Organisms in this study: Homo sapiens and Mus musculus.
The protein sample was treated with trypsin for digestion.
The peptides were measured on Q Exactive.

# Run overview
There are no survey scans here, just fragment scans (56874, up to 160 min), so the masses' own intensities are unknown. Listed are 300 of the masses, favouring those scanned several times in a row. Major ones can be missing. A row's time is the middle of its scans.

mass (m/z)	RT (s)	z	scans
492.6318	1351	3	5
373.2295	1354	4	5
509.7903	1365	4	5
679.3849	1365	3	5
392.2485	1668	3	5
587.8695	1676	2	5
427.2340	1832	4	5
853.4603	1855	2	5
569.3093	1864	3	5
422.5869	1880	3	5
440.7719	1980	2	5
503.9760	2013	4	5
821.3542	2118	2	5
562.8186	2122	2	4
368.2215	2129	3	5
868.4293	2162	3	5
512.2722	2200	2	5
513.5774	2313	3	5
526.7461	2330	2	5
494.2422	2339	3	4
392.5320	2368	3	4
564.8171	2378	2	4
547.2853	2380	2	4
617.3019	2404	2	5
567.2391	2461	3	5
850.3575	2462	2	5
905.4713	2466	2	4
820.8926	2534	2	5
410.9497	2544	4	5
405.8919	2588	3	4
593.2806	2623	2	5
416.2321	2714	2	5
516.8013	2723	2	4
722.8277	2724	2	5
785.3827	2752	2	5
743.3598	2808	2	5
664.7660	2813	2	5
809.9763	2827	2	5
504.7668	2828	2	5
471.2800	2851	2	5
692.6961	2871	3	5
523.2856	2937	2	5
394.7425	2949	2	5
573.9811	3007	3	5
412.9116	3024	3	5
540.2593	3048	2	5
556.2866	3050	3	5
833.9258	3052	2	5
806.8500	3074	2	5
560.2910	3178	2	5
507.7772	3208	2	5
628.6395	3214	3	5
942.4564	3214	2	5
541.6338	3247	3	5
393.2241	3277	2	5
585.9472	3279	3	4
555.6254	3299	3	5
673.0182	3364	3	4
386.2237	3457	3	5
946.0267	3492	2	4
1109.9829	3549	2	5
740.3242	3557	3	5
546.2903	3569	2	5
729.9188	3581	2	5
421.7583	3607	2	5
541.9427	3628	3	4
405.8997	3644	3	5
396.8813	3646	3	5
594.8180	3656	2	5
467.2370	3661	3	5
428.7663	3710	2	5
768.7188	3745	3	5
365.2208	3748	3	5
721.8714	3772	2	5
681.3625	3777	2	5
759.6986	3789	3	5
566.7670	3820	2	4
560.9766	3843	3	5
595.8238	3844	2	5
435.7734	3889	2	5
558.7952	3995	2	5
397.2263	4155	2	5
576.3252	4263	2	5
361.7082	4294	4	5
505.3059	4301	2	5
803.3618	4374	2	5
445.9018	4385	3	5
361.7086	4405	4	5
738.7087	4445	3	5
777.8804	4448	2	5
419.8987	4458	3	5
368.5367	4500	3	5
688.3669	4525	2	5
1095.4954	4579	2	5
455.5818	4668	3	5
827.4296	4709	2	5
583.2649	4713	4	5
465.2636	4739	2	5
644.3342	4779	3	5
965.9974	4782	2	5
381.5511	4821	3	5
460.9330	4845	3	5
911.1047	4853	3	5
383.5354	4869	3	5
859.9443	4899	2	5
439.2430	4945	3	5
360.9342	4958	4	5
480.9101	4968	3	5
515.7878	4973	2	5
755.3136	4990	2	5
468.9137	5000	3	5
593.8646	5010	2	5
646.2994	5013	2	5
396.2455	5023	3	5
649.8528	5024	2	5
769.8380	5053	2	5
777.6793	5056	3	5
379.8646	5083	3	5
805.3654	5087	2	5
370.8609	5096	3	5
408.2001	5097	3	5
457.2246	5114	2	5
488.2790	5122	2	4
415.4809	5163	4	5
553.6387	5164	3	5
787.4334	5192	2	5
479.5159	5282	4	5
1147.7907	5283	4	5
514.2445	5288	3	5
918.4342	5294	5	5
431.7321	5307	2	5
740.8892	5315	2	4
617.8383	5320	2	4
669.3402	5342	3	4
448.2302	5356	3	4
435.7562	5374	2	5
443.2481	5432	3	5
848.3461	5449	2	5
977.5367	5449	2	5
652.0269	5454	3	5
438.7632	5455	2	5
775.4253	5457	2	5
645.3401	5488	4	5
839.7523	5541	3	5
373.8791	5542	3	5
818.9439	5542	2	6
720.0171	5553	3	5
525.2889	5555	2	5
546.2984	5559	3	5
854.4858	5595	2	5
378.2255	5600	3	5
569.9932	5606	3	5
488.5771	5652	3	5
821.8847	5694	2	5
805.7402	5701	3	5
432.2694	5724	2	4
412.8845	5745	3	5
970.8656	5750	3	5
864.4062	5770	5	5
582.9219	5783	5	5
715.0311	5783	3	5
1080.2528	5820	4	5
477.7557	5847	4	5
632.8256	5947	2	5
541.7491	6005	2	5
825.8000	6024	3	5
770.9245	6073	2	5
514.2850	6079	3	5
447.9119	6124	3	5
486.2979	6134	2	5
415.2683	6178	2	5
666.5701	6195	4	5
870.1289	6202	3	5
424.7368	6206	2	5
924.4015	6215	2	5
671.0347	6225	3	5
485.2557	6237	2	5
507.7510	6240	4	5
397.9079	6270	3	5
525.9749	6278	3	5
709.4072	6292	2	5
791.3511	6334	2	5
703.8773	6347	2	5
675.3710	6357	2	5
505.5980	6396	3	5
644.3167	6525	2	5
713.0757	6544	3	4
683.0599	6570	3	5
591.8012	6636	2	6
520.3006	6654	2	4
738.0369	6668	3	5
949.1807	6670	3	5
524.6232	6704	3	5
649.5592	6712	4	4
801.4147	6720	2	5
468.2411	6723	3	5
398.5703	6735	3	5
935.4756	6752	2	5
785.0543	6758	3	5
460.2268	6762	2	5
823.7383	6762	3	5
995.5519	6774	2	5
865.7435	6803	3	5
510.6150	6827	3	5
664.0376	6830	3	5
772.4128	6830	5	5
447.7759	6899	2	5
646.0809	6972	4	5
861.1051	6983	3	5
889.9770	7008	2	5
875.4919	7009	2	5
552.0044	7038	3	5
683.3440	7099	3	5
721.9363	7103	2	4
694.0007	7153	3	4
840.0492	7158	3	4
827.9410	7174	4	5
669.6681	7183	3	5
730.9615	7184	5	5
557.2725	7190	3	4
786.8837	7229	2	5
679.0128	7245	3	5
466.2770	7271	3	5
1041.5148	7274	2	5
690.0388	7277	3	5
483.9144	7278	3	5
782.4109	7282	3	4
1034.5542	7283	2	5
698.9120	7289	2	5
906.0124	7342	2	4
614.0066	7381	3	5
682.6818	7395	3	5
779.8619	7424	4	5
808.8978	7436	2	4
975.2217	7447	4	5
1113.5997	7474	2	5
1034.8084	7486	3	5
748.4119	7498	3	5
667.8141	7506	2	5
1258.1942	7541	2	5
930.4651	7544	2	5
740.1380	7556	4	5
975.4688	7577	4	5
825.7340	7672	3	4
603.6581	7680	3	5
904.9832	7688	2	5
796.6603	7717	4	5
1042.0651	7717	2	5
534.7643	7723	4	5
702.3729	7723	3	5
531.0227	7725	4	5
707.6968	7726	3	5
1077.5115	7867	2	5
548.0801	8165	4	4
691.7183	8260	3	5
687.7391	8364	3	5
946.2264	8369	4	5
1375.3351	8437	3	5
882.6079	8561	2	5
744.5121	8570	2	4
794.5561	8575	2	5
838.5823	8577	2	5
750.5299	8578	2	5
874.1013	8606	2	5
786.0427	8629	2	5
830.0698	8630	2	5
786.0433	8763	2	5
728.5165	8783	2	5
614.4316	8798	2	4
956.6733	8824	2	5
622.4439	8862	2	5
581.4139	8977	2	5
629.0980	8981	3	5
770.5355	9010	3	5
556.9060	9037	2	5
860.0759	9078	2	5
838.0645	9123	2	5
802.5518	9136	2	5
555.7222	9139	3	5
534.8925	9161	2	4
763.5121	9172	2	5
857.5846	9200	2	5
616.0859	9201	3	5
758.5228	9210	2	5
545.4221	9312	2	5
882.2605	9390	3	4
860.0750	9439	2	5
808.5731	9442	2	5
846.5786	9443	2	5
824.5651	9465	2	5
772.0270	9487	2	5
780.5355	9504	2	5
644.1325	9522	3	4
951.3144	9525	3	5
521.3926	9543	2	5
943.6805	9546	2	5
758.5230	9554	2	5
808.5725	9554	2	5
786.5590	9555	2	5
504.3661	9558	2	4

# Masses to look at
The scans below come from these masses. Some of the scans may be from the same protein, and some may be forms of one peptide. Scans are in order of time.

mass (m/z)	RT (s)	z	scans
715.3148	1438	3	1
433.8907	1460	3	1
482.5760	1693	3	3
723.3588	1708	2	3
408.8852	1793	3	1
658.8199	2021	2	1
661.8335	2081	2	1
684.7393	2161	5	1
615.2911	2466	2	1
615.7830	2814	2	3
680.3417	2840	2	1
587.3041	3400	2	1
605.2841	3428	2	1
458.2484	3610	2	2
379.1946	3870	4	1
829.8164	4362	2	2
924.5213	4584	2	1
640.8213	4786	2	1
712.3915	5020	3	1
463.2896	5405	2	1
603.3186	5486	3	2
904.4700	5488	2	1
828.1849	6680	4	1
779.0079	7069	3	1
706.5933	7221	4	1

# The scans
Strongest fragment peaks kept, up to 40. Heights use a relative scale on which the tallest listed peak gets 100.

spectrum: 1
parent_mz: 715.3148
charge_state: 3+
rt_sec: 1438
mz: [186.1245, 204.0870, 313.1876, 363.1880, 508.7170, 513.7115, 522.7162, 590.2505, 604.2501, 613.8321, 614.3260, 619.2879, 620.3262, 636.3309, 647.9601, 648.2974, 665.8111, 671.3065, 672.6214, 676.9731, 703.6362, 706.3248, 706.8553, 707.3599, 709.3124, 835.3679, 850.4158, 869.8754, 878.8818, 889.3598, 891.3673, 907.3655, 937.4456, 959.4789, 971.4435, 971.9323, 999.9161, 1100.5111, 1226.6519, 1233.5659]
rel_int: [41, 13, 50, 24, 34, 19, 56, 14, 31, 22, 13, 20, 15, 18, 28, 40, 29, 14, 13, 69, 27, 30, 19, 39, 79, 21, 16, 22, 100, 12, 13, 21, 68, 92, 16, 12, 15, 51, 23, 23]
Likeliest peptide: DSGKSEESSHYSTEKESEK
ID confidence: 99%
Protein: Double-stranded RNA-specific adenosine deaminase (ADAR, P55265)
Peak annotations: internal GK (186.1245), y3 (363.1880), b10-H2O 2+ (513.7115), b10 2+ (522.7162), b6 (604.2501), y10 2+ (619.2879), y5 (620.3262), y17 3+ (647.9601), y17 3+ 13C (648.2974), y18 3+ (676.9731), y12 2+ (706.3248), p-H2O 3+ (709.3124), y14 2+ (835.3679), y7 (850.4158), y15-H2O 2+ (869.8754), y15 2+ (878.8818), b9-H2O (889.3598), b16 2+ (891.3673), b9 (907.3655), y8 (937.4456), y17 2+ (971.4435), y9 (1100.5111)

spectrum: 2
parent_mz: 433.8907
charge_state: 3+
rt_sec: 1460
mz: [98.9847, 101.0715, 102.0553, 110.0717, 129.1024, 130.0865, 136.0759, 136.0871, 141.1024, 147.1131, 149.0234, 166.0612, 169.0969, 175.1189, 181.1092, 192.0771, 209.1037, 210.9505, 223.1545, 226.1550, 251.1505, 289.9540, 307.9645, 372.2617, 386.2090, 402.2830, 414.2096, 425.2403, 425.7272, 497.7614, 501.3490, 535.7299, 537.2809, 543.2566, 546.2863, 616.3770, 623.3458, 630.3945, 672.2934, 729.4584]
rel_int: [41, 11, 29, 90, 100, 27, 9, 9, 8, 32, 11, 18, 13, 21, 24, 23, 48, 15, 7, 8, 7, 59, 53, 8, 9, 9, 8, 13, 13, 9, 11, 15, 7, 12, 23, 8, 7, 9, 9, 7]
Likeliest peptide: AHPAYHSFNKK
ID confidence: 90%
Protein: Conserved oligomeric Golgi complex subunit 2 (COG2, Q14746)
Peak annotations: immonium H (110.0717), y1-H2O (129.1024), y1-NH3 (130.0865), immonium Y (136.0759), y1 (147.1131), a2 (181.1092), b2 (209.1037), y8 2+ (497.7614), y9-H2O 2+ (537.2809), y9 2+ (546.2863)

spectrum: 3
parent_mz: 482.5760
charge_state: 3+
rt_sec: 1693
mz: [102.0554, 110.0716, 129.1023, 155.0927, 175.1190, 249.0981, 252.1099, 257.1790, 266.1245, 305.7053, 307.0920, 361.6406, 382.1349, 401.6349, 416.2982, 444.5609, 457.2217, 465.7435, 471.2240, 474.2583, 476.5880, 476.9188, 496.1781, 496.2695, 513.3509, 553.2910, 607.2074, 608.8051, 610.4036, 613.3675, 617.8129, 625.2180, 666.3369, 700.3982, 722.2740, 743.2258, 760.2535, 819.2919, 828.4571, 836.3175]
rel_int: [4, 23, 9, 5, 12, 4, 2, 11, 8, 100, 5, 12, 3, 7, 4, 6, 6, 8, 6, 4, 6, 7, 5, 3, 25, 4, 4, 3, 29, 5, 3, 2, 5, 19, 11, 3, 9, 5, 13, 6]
Likeliest peptide: NPENHEDPPLKR
ID confidence: 99%
Protein: tRNA (guanine(37)-N(1))-methyltransferase (TRMT5, Q32P41)
Peak annotations: immonium E (102.0554), immonium H (110.0716), y1 (175.1190), internal NH (252.1099), y4 2+ (257.1790), y5 2+ (305.7053), internal HED (382.1349), y3 (416.2982), y11 3+ (444.5609), internal NHED (496.1781), y8 2+ (496.2695), y4 (513.3509), y9 2+ (553.2910), y10-H2O 2+ (608.8051), y5 (610.4036), y10 2+ (617.8129), y11 2+ (666.3369), internal PENHED (722.2740), b7-NH3 (819.2919), b7 (836.3175)

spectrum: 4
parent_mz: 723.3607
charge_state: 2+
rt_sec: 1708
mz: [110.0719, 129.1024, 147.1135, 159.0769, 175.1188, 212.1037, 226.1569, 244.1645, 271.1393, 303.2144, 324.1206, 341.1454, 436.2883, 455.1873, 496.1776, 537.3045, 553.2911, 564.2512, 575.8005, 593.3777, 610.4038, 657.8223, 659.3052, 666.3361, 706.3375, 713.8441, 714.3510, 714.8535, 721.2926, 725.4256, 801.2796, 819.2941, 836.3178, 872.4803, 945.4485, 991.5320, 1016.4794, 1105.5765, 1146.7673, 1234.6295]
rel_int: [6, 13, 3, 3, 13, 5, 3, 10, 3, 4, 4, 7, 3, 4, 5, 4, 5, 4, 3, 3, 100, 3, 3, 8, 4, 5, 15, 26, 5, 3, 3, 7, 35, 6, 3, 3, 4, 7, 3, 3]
Same neutral mass as scan 3, at another charge and at about the same time. Shared peaks include scan 3's b7, y1, y5, y9 2+ and y11 2+.
Likeliest peptide: NPENHEDPPLKR
ID confidence: 99%
Protein: tRNA (guanine(37)-N(1))-methyltransferase (TRMT5, Q32P41)
Peak annotations: immonium H (110.0719), y1 (175.1188), b2 (212.1037), y2 (303.2144), b3-NH3 (324.1206), b3 (341.1454), b4 (455.1873), internal NHED (496.1776), y9 2+ (553.2911), y5-NH3 (593.3777), y5 (610.4038), y11-NH3 2+ (657.8223), y11 2+ (666.3361), p-H2O 2+ (714.3510), p-NH3 2+ (714.8535), b6 (721.2926), y6 (725.4256), b7-NH3 (819.2941), b7 (836.3178), y8 (991.5320), y9 (1105.5765)

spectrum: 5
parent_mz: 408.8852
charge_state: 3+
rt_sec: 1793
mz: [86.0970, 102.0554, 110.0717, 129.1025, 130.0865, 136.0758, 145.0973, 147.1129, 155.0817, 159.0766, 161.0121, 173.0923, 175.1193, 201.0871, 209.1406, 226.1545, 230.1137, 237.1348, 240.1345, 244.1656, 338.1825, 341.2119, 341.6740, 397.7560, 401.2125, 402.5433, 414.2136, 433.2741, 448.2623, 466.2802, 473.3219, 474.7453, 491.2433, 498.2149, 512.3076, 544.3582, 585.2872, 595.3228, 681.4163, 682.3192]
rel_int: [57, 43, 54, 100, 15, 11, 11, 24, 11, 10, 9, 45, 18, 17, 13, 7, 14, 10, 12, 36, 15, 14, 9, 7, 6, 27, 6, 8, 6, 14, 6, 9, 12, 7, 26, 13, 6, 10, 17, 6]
Likeliest peptide: HVMQLEKDPK
ID confidence: 90%
Protein: AT-rich interactive domain-containing protein 2 (ARID2, Q68CP9)
Peak annotations: immonium L/I (86.0970), immonium E (102.0554), immonium H (110.0717), y1-H2O (129.1025), y1-NH3 (130.0865), y1 (147.1129), a2 (209.1406), y2-H2O (226.1545), b2 (237.1348), y2 (244.1656), b8 2+ (491.2433)

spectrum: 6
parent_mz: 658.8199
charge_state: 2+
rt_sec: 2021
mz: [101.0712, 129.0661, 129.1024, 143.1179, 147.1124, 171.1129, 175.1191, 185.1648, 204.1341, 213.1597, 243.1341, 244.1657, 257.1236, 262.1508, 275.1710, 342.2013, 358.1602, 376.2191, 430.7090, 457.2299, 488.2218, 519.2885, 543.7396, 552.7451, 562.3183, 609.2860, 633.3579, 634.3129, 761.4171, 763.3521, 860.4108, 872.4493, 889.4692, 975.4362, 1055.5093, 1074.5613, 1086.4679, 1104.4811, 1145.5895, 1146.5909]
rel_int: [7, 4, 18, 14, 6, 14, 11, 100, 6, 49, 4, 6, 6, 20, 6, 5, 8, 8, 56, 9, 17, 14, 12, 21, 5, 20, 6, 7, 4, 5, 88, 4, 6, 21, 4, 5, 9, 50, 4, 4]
Likeliest peptide: VIEDPEDKESR
ID confidence: 99%
Protein: tRNA (guanine(37)-N(1))-methyltransferase (TRMT5, Q32P41)
Peak annotations: y1 (175.1191), a2 (185.1648), b2 (213.1597), internal IE (243.1341), y2 (262.1508), b3 (342.2013), internal IED (358.1602), y7 2+ (430.7090), b4 (457.2299), y8 2+ (488.2218), y4 (519.2885), y9-H2O 2+ (543.7396), y9 2+ (552.7451), y10 2+ (609.2860), y5 (634.3129), y6 (763.3521), y7 (860.4108), y8 (975.4362), y9-H2O (1086.4679), y9 (1104.4811)

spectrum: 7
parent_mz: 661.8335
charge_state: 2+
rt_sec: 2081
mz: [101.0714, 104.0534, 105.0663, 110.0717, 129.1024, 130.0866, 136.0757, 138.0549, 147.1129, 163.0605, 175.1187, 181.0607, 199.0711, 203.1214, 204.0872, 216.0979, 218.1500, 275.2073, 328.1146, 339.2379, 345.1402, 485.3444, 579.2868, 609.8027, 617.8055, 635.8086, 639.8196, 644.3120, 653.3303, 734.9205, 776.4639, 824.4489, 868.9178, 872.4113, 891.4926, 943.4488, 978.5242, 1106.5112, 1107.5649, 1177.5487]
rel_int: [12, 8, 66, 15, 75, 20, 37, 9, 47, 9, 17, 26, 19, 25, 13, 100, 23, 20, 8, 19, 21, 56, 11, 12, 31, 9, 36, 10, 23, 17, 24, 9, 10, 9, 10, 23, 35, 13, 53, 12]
Likeliest peptide: SQESDYQPIKK
ID confidence: 99%
Protein: Intraflagellar transport protein 74 homolog (IFT74, Q96LB3)
Peak annotations: immonium Q (101.0714), y1-H2O (129.1024), y1-NH3 (130.0866), immonium Y (136.0757), y1 (147.1129), b2-NH3 (199.0711), b2 (216.0979), y2 (275.2073), b3-NH3 (328.1146), internal PIK (339.2379), b3 (345.1402), y4 (485.3444), y10-NH3 2+ (609.8027), y6 (776.4639), y7 (891.4926), y8 (978.5242), y9 (1107.5649)

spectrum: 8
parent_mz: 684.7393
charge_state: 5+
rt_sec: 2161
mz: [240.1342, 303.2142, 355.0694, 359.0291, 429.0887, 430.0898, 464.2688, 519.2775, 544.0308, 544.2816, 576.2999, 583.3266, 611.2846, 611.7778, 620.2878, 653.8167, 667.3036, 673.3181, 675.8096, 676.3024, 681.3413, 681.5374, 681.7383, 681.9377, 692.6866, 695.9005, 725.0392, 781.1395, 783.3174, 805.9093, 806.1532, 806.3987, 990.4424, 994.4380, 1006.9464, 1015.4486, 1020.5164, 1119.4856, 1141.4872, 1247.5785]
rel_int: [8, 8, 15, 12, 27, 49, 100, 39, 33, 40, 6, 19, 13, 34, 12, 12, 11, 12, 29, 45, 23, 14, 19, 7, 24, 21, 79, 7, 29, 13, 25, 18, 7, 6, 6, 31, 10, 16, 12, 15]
Likeliest peptide: AQTDKETSEEKPPAEGSEDPKKPPRPQEGTR
ID confidence: 90%
Protein: Testis-expressed protein 2 (TEX2, Q8IWB9)
Peak annotations: y12 3+ (464.2688), y9 2+ (519.2775), b5 (544.2816), y10 2+ (583.3266), b6 (673.3181), p-NH3 5+ (681.3413), p-NH3 5+ 13C (681.5374), p-NH3 5+ 13C2 (681.7383), p-NH3 5+ 13C3 (681.9377), y19 3+ (692.6866), y12 2+ (695.9005), y20 3+ (725.0392), b9 (990.4424), b19-NH3 2+ (1006.9464), b19 2+ (1015.4486), y9-NH3 (1020.5164), b10 (1119.4856), b11 (1247.5785)

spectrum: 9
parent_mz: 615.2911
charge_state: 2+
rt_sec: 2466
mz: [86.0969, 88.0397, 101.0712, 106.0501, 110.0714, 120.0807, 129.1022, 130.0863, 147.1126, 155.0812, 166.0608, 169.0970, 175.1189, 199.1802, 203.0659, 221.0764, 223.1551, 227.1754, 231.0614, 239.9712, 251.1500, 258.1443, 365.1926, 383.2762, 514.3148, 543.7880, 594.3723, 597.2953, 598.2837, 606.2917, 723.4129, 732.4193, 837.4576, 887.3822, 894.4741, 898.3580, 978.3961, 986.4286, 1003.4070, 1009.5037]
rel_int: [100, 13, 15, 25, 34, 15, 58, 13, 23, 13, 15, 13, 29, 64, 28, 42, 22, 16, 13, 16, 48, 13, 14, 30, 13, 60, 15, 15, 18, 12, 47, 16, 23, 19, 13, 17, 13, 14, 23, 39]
Likeliest peptide: LIRGPGENGDDS
ID confidence: 99%
Protein: Twinfilin-2 (TWF2, Q6IBS0)
Peak annotations: immonium L/I (86.0969), y1-H2O (88.0397), y1 (106.0501), internal GP (155.0812), a2 (199.1802), y2-H2O (203.0659), y2 (221.0764), b2 (227.1754), internal DD (231.0614), b3 (383.2762), b6 (594.3723), p-H2O 2+ (606.2917), b7 (723.4129), b8 (837.4576), b9 (894.4741), y10 (1003.4070), b10 (1009.5037)

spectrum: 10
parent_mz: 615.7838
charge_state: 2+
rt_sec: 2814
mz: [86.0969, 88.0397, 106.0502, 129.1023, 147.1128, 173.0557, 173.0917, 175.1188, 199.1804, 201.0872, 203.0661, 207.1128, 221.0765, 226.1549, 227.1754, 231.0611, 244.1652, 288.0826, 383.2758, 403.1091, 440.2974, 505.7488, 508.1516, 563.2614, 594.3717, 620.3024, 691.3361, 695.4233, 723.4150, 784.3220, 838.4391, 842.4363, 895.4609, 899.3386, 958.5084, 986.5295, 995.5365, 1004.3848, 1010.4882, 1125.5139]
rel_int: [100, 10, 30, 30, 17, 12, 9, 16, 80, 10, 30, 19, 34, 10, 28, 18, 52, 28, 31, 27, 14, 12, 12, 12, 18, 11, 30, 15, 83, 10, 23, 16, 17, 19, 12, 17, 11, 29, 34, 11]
Compared with scan 9, the neutral mass is about 0.99 Da heavier. Shared peaks include that scan's b2, b3, b6, b7, y1 and y2. Moved by the same mass: that scan's b8 to 838.4391, b9 to 895.4609, b10 to 1010.4882, y10 to 1004.3848.
Likeliest peptide: LIRGPGEN(deam)GDDS
ID confidence: 99%
Protein: Twinfilin-2 (TWF2, Q6IBS0)
Peak annotations: immonium L/I (86.0969), y1-H2O (88.0397), y1 (106.0502), internal N(deam)G (173.0557), a2 (199.1804), y2-H2O (203.0661), y2 (221.0765), b2 (227.1754), internal DD (231.0611), internal N(deam)GD (288.0826), b3 (383.2758), internal N(deam)GDD (403.1091), b4 (440.2974), b10 2+ (505.7488), y5 (508.1516), b11 2+ (563.2614), b6 (594.3717), a7 (695.4233), b7 (723.4150), b8 (838.4391), b9 (895.4609), y10 (1004.3848), b10 (1010.4882), b11 (1125.5139)

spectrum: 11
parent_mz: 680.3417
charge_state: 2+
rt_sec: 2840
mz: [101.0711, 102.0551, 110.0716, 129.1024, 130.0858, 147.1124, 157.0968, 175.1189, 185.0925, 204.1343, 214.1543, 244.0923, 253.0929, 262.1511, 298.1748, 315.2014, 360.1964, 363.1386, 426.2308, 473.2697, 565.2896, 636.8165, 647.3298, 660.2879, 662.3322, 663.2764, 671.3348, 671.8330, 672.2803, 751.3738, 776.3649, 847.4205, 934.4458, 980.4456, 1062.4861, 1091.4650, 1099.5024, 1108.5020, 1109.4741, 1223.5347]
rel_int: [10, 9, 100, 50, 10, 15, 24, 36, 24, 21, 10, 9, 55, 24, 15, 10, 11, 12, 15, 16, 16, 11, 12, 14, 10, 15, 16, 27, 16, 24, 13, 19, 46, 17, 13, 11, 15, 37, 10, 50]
Likeliest peptide: SPLQSAESSPTAGK
ID confidence: 99%
Protein: Testis-expressed protein 2 (TEX2, Q8IWB9)
Peak annotations: immonium Q (101.0711), immonium E (102.0551), y1-H2O (129.1024), y1-NH3 (130.0858), y1 (147.1124), a2 (157.0968), b2 (185.0925), y2 (204.1343), b3 (298.1748), b4 (426.2308), y5 (473.2697), y13 2+ (636.8165), y7 (647.3298), p-H2O 2+ (671.3348), p-NH3 2+ (671.8330), y8 (776.3649), y9 (847.4205), y10 (934.4458), y11 (1062.4861)

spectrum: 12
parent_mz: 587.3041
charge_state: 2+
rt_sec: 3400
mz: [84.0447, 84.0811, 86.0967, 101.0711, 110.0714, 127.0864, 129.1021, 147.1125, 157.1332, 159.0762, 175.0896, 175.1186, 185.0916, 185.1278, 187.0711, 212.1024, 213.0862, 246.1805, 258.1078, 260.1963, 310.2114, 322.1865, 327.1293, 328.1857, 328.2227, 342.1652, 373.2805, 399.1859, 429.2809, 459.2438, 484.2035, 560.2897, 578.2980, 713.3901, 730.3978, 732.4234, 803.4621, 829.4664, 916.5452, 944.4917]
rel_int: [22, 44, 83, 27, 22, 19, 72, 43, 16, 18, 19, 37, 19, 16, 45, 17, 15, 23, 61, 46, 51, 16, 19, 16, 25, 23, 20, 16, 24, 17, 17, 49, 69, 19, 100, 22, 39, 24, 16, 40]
Likeliest peptide: QTDVGITHFR
ID confidence: 99%
Protein: Pre-mRNA-processing-splicing factor 8 (PRPF8, Q6P2Q9)
Peak annotations: immonium Q-NH3 (84.0447), immonium L/I (86.0967), a1 (101.0711), immonium H (110.0714), y1 (175.1186), b2-H2O (212.1024), b2-NH3 (213.0862), y2 (322.1865), b3-H2O (327.1293), y5-H2O 2+ (328.1857), y3 (459.2438), b5-NH3 (484.2035), y4 (560.2897), p-H2O 2+ (578.2980), y6 (730.3978), y7 (829.4664), y8 (944.4917)

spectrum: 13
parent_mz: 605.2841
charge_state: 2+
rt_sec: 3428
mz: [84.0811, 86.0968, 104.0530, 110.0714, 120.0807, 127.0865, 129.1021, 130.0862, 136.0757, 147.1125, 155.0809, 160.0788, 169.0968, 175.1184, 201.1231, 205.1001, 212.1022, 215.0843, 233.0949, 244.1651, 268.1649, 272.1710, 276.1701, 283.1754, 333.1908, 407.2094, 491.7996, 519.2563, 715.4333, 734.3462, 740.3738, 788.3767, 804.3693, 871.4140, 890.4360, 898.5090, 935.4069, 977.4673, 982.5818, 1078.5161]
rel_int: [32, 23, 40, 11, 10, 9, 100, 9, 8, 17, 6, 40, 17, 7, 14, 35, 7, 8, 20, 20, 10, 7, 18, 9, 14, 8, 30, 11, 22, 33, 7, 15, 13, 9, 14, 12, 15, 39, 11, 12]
Likeliest peptide: MTSGVSQGEWK
ID confidence: 99%
Protein: Trinucleotide repeat-containing gene 6B protein (TNRC6B, Q9UPQ9)
Peak annotations: immonium K-NH3 (84.0811), immonium M (104.0530), y1-H2O (129.1021), y1-NH3 (130.0862), y1 (147.1125), a2 (205.1001), b2-H2O (215.0843), b2 (233.0949), y2 (333.1908), y4 (519.2563), y6 (734.3462), y8 (890.4360), y9 (977.4673), y10 (1078.5161)

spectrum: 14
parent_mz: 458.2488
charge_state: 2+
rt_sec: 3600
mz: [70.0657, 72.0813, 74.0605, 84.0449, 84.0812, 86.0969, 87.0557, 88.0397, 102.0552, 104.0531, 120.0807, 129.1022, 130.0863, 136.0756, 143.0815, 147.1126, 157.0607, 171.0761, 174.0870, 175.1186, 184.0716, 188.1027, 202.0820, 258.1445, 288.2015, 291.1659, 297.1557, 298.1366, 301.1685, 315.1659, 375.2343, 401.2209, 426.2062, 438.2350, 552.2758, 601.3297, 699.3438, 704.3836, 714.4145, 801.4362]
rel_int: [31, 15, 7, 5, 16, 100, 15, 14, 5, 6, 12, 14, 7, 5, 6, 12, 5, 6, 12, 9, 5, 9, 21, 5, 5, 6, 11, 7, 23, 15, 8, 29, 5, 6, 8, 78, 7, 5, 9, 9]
Likeliest peptide: NSLPELSR
ID confidence: 99%
Protein: Cysteine and histidine-rich domain-containing protein 1 (CHORDC1, Q9UHD1)
Peak annotations: immonium P (70.0657), immonium E-H2O (84.0449), immonium L/I (86.0969), a1 (87.0557), immonium E (102.0552), a2 (174.0870), y1 (175.1186), b2-H2O (184.0716), b2 (202.0820), b3-H2O (297.1557), b3-NH3 (298.1366), y5 2+ (301.1685), b3 (315.1659), y3 (375.2343), y5 (601.3297), y6 (714.4145)
Probably co-isolated: NTFNFGSK, charge 2, m/z 457.72; its peaks: y1 (147.1126), y3 (291.1659), y4 (438.2350), y5 (552.2758), y6 (699.3438)

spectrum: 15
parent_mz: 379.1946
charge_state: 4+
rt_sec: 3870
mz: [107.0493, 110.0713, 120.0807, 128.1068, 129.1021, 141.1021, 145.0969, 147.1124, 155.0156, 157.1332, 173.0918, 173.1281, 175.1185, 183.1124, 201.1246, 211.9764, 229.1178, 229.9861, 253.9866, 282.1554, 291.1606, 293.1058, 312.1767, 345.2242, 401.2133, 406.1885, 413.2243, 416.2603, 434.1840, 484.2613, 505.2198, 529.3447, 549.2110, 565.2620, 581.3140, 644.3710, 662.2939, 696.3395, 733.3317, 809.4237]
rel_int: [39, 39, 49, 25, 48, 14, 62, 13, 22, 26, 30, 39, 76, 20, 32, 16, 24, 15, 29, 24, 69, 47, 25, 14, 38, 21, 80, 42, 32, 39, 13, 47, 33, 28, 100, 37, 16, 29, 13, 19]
Likeliest peptide: unassigned

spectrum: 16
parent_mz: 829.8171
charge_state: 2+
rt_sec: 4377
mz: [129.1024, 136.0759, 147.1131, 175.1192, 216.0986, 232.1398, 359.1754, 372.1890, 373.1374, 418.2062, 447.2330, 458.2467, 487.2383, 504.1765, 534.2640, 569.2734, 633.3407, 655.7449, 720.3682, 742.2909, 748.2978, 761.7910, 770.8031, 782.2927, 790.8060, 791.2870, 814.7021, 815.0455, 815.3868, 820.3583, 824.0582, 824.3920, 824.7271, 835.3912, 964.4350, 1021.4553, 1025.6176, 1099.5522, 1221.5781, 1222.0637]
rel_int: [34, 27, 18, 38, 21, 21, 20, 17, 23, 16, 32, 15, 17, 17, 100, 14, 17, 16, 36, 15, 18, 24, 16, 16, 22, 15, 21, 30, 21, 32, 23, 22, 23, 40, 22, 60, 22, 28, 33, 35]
Likeliest peptide: no confident match

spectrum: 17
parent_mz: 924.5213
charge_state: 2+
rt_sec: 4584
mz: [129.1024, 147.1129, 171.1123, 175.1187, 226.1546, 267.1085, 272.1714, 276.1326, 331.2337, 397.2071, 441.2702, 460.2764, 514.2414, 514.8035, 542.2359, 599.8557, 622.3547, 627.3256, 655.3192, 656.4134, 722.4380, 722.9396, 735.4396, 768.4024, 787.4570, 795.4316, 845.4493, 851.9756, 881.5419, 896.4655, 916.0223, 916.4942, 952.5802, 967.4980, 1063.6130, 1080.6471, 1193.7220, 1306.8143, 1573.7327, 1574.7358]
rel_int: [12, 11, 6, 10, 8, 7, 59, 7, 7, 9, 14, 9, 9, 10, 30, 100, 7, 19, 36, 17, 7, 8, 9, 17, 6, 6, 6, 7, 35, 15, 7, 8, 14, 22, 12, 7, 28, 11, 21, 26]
Likeliest peptide: FQEHIIQAPKPVEAIK
ID confidence: 99%
Protein: Cysteine and histidine-rich domain-containing protein 1 (CHORDC1, Q9UHD1)
Peak annotations: y1-H2O (129.1024), y1 (147.1129), internal PK (226.1546), internal EH (267.1085), b2 (276.1326), y3 (331.2337), internal PVEA (397.2071), y4 (460.2764), a4 (514.2414), b4 (542.2359), internal PKPVEA (622.3547), a5 (627.3256), b5 (655.3192), y13 2+ (722.4380), y13 2+ 13C (722.9396), b6 (768.4024), y8 (881.5419), b7 (896.4655), y9 (952.5802), b8 (967.4980), y10-NH3 (1063.6130), y10 (1080.6471), y11 (1193.7220), y12 (1306.8143)

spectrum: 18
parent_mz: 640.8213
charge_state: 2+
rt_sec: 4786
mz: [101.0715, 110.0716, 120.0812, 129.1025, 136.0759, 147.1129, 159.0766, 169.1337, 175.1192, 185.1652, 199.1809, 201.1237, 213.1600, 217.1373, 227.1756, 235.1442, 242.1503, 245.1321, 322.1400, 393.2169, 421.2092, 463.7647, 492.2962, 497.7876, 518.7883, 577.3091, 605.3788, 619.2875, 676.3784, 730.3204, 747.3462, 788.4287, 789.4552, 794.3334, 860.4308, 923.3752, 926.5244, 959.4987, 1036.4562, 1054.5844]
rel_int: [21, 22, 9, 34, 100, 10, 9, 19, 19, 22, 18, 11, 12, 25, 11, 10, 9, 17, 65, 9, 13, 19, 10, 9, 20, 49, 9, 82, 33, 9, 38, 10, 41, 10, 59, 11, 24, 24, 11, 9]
Likeliest peptide: TGYVLQPESMR
ID confidence: 99%
Protein: 1-phosphatidylinositol 4,5-bisphosphate phosphodiesterase gamma-2 (PLCG2, P16885)
Peak annotations: immonium Q (101.0715), immonium Y (136.0759), b2 (159.0766), y1 (175.1192), internal VL-CO (185.1652), internal VL (213.1600), internal LQ (242.1503), b3 (322.1400), a4 (393.2169), b4 (421.2092), y5 (619.2875), y6-NH3 (730.3204), y6 (747.3462), y7 (860.4308), y8 (959.4987)
Probably co-isolated: IIQHLVPASFR, charge 2, m/z 640.88; its peaks: b2 (227.1756), b4 (492.2962), y5 (577.3091), b5 (605.3788), y6 (676.3784), y8 (926.5244), y9 (1054.5844)

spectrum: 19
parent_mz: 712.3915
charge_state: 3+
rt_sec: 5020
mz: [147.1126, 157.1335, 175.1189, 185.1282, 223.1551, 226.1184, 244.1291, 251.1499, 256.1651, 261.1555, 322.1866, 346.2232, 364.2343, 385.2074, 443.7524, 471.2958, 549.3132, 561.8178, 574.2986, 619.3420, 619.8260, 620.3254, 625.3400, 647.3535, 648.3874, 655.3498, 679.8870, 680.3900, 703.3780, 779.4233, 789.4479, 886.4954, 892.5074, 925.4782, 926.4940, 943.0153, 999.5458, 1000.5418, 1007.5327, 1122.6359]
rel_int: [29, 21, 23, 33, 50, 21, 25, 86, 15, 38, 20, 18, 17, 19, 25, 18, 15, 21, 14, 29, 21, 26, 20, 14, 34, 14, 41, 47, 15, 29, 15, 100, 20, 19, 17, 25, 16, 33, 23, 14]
Likeliest peptide: HLIGQVMIDKNPGITSAVNK
ID confidence: 99%
Protein: tRNA (guanine(37)-N(1))-methyltransferase (TRMT5, Q32P41)
Peak annotations: y1 (147.1126), a2 (223.1551), y2-NH3 (244.1291), b2 (251.1499), y2 (261.1555), b3-H2O (346.2232), b3 (364.2343), y9 2+ (443.7524), b5 (549.3132), y6 (619.3420), b11 2+ (625.3400), b6 (648.3874), b7 (779.4233), y8 (789.4479), y9 (886.4954), b8 (892.5074), y18 2+ (943.0153), y10 (1000.5418), b9 (1007.5327)

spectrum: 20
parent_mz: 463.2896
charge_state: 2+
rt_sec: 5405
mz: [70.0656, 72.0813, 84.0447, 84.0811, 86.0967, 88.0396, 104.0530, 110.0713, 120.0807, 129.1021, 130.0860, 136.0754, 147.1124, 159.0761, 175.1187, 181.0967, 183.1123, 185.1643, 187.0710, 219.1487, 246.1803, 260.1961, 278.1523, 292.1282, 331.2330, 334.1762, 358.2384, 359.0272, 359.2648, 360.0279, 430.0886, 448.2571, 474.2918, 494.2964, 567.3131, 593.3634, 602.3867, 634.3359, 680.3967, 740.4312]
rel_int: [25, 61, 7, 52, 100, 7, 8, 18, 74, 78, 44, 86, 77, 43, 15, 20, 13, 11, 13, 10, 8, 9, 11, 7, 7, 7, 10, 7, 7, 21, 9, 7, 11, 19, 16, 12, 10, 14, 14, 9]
Likeliest peptide: (pyro)-QVLKDLVK
ID confidence: 99%
Protein: Eukaryotic translation initiation factor 3 subunit E (EIF3E, P60228)
Peak annotations: immonium V (72.0813), a1 (84.0447), immonium K-NH3 (84.0811), immonium L/I (86.0967), immonium D (88.0396), y1-H2O (129.1021), y1-NH3 (130.0860), y1 (147.1124), a2 (183.1123), y2 (246.1803), y6 2+ (358.2384), y3 (359.2648), y4 (474.2918), b5 (567.3131), y5 (602.3867), b6 (680.3967)
Probably co-isolated: DAFVYAIK, charge 2, m/z 463.75; its peaks: b2 (187.0710), y2 (260.1961), y3 (331.2330), y4 (494.2964), y5 (593.3634), y6 (740.4312)

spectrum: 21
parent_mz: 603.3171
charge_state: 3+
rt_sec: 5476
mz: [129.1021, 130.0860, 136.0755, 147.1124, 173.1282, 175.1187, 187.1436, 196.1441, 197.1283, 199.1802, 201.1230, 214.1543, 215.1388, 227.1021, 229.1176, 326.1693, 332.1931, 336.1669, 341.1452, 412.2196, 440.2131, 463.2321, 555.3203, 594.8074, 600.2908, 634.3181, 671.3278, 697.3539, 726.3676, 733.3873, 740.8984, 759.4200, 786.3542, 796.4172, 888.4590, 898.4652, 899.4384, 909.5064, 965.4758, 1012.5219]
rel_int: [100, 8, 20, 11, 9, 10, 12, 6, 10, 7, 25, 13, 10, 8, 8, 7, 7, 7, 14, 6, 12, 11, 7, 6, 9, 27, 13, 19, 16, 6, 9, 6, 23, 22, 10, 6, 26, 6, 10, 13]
Likeliest peptide: DLKPENVLLDAHMNAK
ID confidence: 99%
Protein: 5'-AMP-activated protein kinase catalytic subunit alpha-1 (PRKAA1, Q13131) (or a close relative)
Peak annotations: y1-H2O (129.1021), y1-NH3 (130.0860), y1 (147.1124), a2 (201.1230), internal PE (227.1021), b2 (229.1176), y3 (332.1931), y6 2+ (336.1669), internal PEN (341.1452), internal PENV (440.2131), y4 (463.2321), y5 (600.2908), y6 (671.3278), b6 (697.3539), y13 2+ (726.3676), y7 (786.3542), b7 (796.4172), y8 (899.4384), b8 (909.5064), y9 (1012.5219)

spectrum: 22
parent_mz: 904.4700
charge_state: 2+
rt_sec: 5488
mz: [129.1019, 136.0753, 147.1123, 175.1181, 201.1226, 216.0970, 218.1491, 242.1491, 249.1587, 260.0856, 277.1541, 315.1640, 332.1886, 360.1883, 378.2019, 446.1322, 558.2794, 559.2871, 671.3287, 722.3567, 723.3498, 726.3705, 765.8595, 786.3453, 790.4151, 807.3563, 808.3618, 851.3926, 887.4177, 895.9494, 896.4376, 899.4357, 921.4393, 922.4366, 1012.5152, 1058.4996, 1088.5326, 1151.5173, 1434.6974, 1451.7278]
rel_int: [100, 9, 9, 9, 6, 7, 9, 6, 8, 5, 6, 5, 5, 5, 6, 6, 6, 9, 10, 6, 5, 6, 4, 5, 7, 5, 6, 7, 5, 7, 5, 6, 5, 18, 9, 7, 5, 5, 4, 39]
The same neutral mass as scan 21, in a different charge state and at about the same time. Shared peaks include scan 21's y1, y3, y6, y7, y8, y9 and y13 2+.
Likeliest peptide: DLKPENVLLDAHMNAK
ID confidence: 99%
Protein: 5'-AMP-activated protein kinase catalytic subunit alpha-1 (PRKAA1, Q13131) (or a close relative)
Peak annotations: y1-H2O (129.1019), y1 (147.1123), a2 (201.1226), y2 (218.1491), y3-NH3 (315.1640), y3 (332.1886), y6 (671.3287), y13 2+ (726.3705), y7 (786.3453), y14 2+ (790.4151), p-NH3 2+ (895.9494), y8 (899.4357), y9 (1012.5152), y13-NH3 (1434.6974), y13 (1451.7278)

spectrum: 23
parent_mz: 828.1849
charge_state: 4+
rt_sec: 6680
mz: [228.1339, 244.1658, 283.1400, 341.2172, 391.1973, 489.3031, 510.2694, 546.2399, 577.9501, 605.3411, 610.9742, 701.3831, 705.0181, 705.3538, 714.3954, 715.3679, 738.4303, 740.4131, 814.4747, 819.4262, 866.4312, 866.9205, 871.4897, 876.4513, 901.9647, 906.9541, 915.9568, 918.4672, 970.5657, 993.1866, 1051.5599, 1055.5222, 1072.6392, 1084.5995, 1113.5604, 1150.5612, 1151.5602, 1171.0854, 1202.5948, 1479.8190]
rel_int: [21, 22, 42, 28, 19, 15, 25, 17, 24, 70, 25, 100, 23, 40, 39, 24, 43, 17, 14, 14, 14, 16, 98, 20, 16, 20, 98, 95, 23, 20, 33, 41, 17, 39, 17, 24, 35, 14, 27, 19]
Likeliest peptide: HSPSHPVGPKPHLDNMVPNALNVGLPDLQTK
ID confidence: 90%
Protein: Trinucleotide repeat-containing gene 6B protein (TNRC6B, Q9UPQ9)
Peak annotations: internal LN (228.1339), internal PNA (283.1400), y4 (489.3031), internal PNALN (510.2694), b5 (546.2399), b16 3+ (577.9501), b17 3+ (610.9742), y6 (701.3831), b20 3+ (705.0181), b20 3+ 13C (705.3538), y14 2+ (740.4131), y7 (814.4747), b16 2+ (866.4312), y8 (871.4897), b17-H2O 2+ (906.9541), b17 2+ (915.9568), y9 (970.5657), y10 (1084.5995), b21 2+ (1113.5604), y14 (1479.8190)

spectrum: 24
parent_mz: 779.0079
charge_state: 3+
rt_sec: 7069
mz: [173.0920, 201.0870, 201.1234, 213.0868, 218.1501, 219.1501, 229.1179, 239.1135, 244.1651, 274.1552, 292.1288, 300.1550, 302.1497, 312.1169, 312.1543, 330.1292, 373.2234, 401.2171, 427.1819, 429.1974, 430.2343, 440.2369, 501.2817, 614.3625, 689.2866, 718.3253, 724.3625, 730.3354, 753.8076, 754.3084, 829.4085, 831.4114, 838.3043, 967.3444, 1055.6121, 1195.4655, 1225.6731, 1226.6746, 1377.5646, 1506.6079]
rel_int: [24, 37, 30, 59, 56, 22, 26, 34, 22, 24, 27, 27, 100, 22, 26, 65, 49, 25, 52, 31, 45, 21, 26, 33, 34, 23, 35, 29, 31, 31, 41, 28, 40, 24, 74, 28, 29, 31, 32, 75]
Likeliest peptide: not identified

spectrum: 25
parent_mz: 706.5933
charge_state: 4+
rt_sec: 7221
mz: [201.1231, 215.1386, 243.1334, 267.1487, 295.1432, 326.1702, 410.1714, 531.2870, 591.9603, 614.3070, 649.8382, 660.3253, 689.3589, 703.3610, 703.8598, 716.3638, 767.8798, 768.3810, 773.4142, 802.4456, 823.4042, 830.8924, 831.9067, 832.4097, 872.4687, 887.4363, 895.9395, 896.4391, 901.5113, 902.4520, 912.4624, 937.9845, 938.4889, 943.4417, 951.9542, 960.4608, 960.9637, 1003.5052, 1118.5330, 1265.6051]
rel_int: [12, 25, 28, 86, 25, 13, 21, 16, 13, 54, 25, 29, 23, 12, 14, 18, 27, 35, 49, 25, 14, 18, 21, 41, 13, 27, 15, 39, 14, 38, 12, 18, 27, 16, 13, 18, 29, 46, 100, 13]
Likeliest peptide: VKDM(ox)DLWEQQEEERITTMQLER
ID confidence: 60%
Protein: Eukaryotic translation initiation factor 3 subunit A (Eif3a, P23116, Mus musculus), if the peptide is right
Peak annotations: b3-NH3 (326.1702), y11 2+ (703.3610), y11 2+ 13C (703.8598), y12 2+ (767.8798), y12 2+ 13C (768.3810), y13-NH3 2+ (823.4042), y13 2+ (831.9067), y13 2+ 13C (832.4097), y14 2+ (895.9395), y15-NH3 2+ (951.9542), y15 2+ (960.4608), y15 2+ 13C (960.9637)

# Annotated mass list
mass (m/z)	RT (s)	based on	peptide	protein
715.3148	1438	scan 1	DSGKSEESSHYSTEKESEK	ADAR
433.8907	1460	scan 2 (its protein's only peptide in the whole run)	AHPAYHSFNKK	COG2 (rests on one peptide)
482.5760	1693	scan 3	NPENHEDPPLKR	TRMT5
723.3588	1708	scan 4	NPENHEDPPLKR	TRMT5
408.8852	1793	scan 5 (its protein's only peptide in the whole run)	HVMQLEKDPK	ARID2 (rests on one peptide)
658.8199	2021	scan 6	VIEDPEDKESR	TRMT5
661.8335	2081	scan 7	SQESDYQPIKK	IFT74
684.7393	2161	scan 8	AQTDKETSEEKPPAEGSEDPKKPPRPQEGTR	TEX2
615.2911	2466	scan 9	LIRGPGENGDDS	TWF2
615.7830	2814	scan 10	LIRGPGEN(deam)GDDS	TWF2
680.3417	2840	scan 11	SPLQSAESSPTAGK	TEX2
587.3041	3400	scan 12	QTDVGITHFR	PRPF8
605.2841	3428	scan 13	MTSGVSQGEWK	TNRC6B
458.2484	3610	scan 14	NSLPELSR	CHORDC1
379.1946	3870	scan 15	unknown	-
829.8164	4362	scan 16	unknown	-
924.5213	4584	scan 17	FQEHIIQAPKPVEAIK	CHORDC1
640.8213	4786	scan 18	TGYVLQPESMR	PLCG2
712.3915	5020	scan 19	HLIGQVMIDKNPGITSAVNK	TRMT5
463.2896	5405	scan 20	(pyro)-QVLKDLVK	EIF3E
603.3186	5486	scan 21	DLKPENVLLDAHMNAK	PRKAA1 (or a close relative)
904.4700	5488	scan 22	DLKPENVLLDAHMNAK	PRKAA1 (or a close relative)
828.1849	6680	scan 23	HSPSHPVGPKPHLDNMVPNALNVGLPDLQTK	TNRC6B
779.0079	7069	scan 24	unknown	-
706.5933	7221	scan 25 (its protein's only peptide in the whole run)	VKDM(ox)DLWEQQEEERITTMQLER (uncertain)	Eif3a, if the peptide is right (rests on one peptide)

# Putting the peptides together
- Scans 3, 4, 6 and 19: 3 peptides of tRNA (guanine(37)-N(1))-methyltransferase (TRMT5, Q32P41). These scans cover residues 126-136, 220-239 and 480-491 of its 509 residues.
- Scans 8 and 11: 2 peptides of Testis-expressed protein 2 (TEX2, Q8IWB9). These scans cover residues 649-679 and 794-807 of its 1127 residues.
- Scans 13 and 23: 2 peptides of Trinucleotide repeat-containing gene 6B protein (TNRC6B, Q9UPQ9). These scans cover residues 502-512 and 1335-1365 of its 1833 residues.
- Scans 14 and 17: 2 peptides of Cysteine and histidine-rich domain-containing protein 1 (CHORDC1, Q9UHD1). These scans cover residues 92-107 and 249-256 of its 332 residues.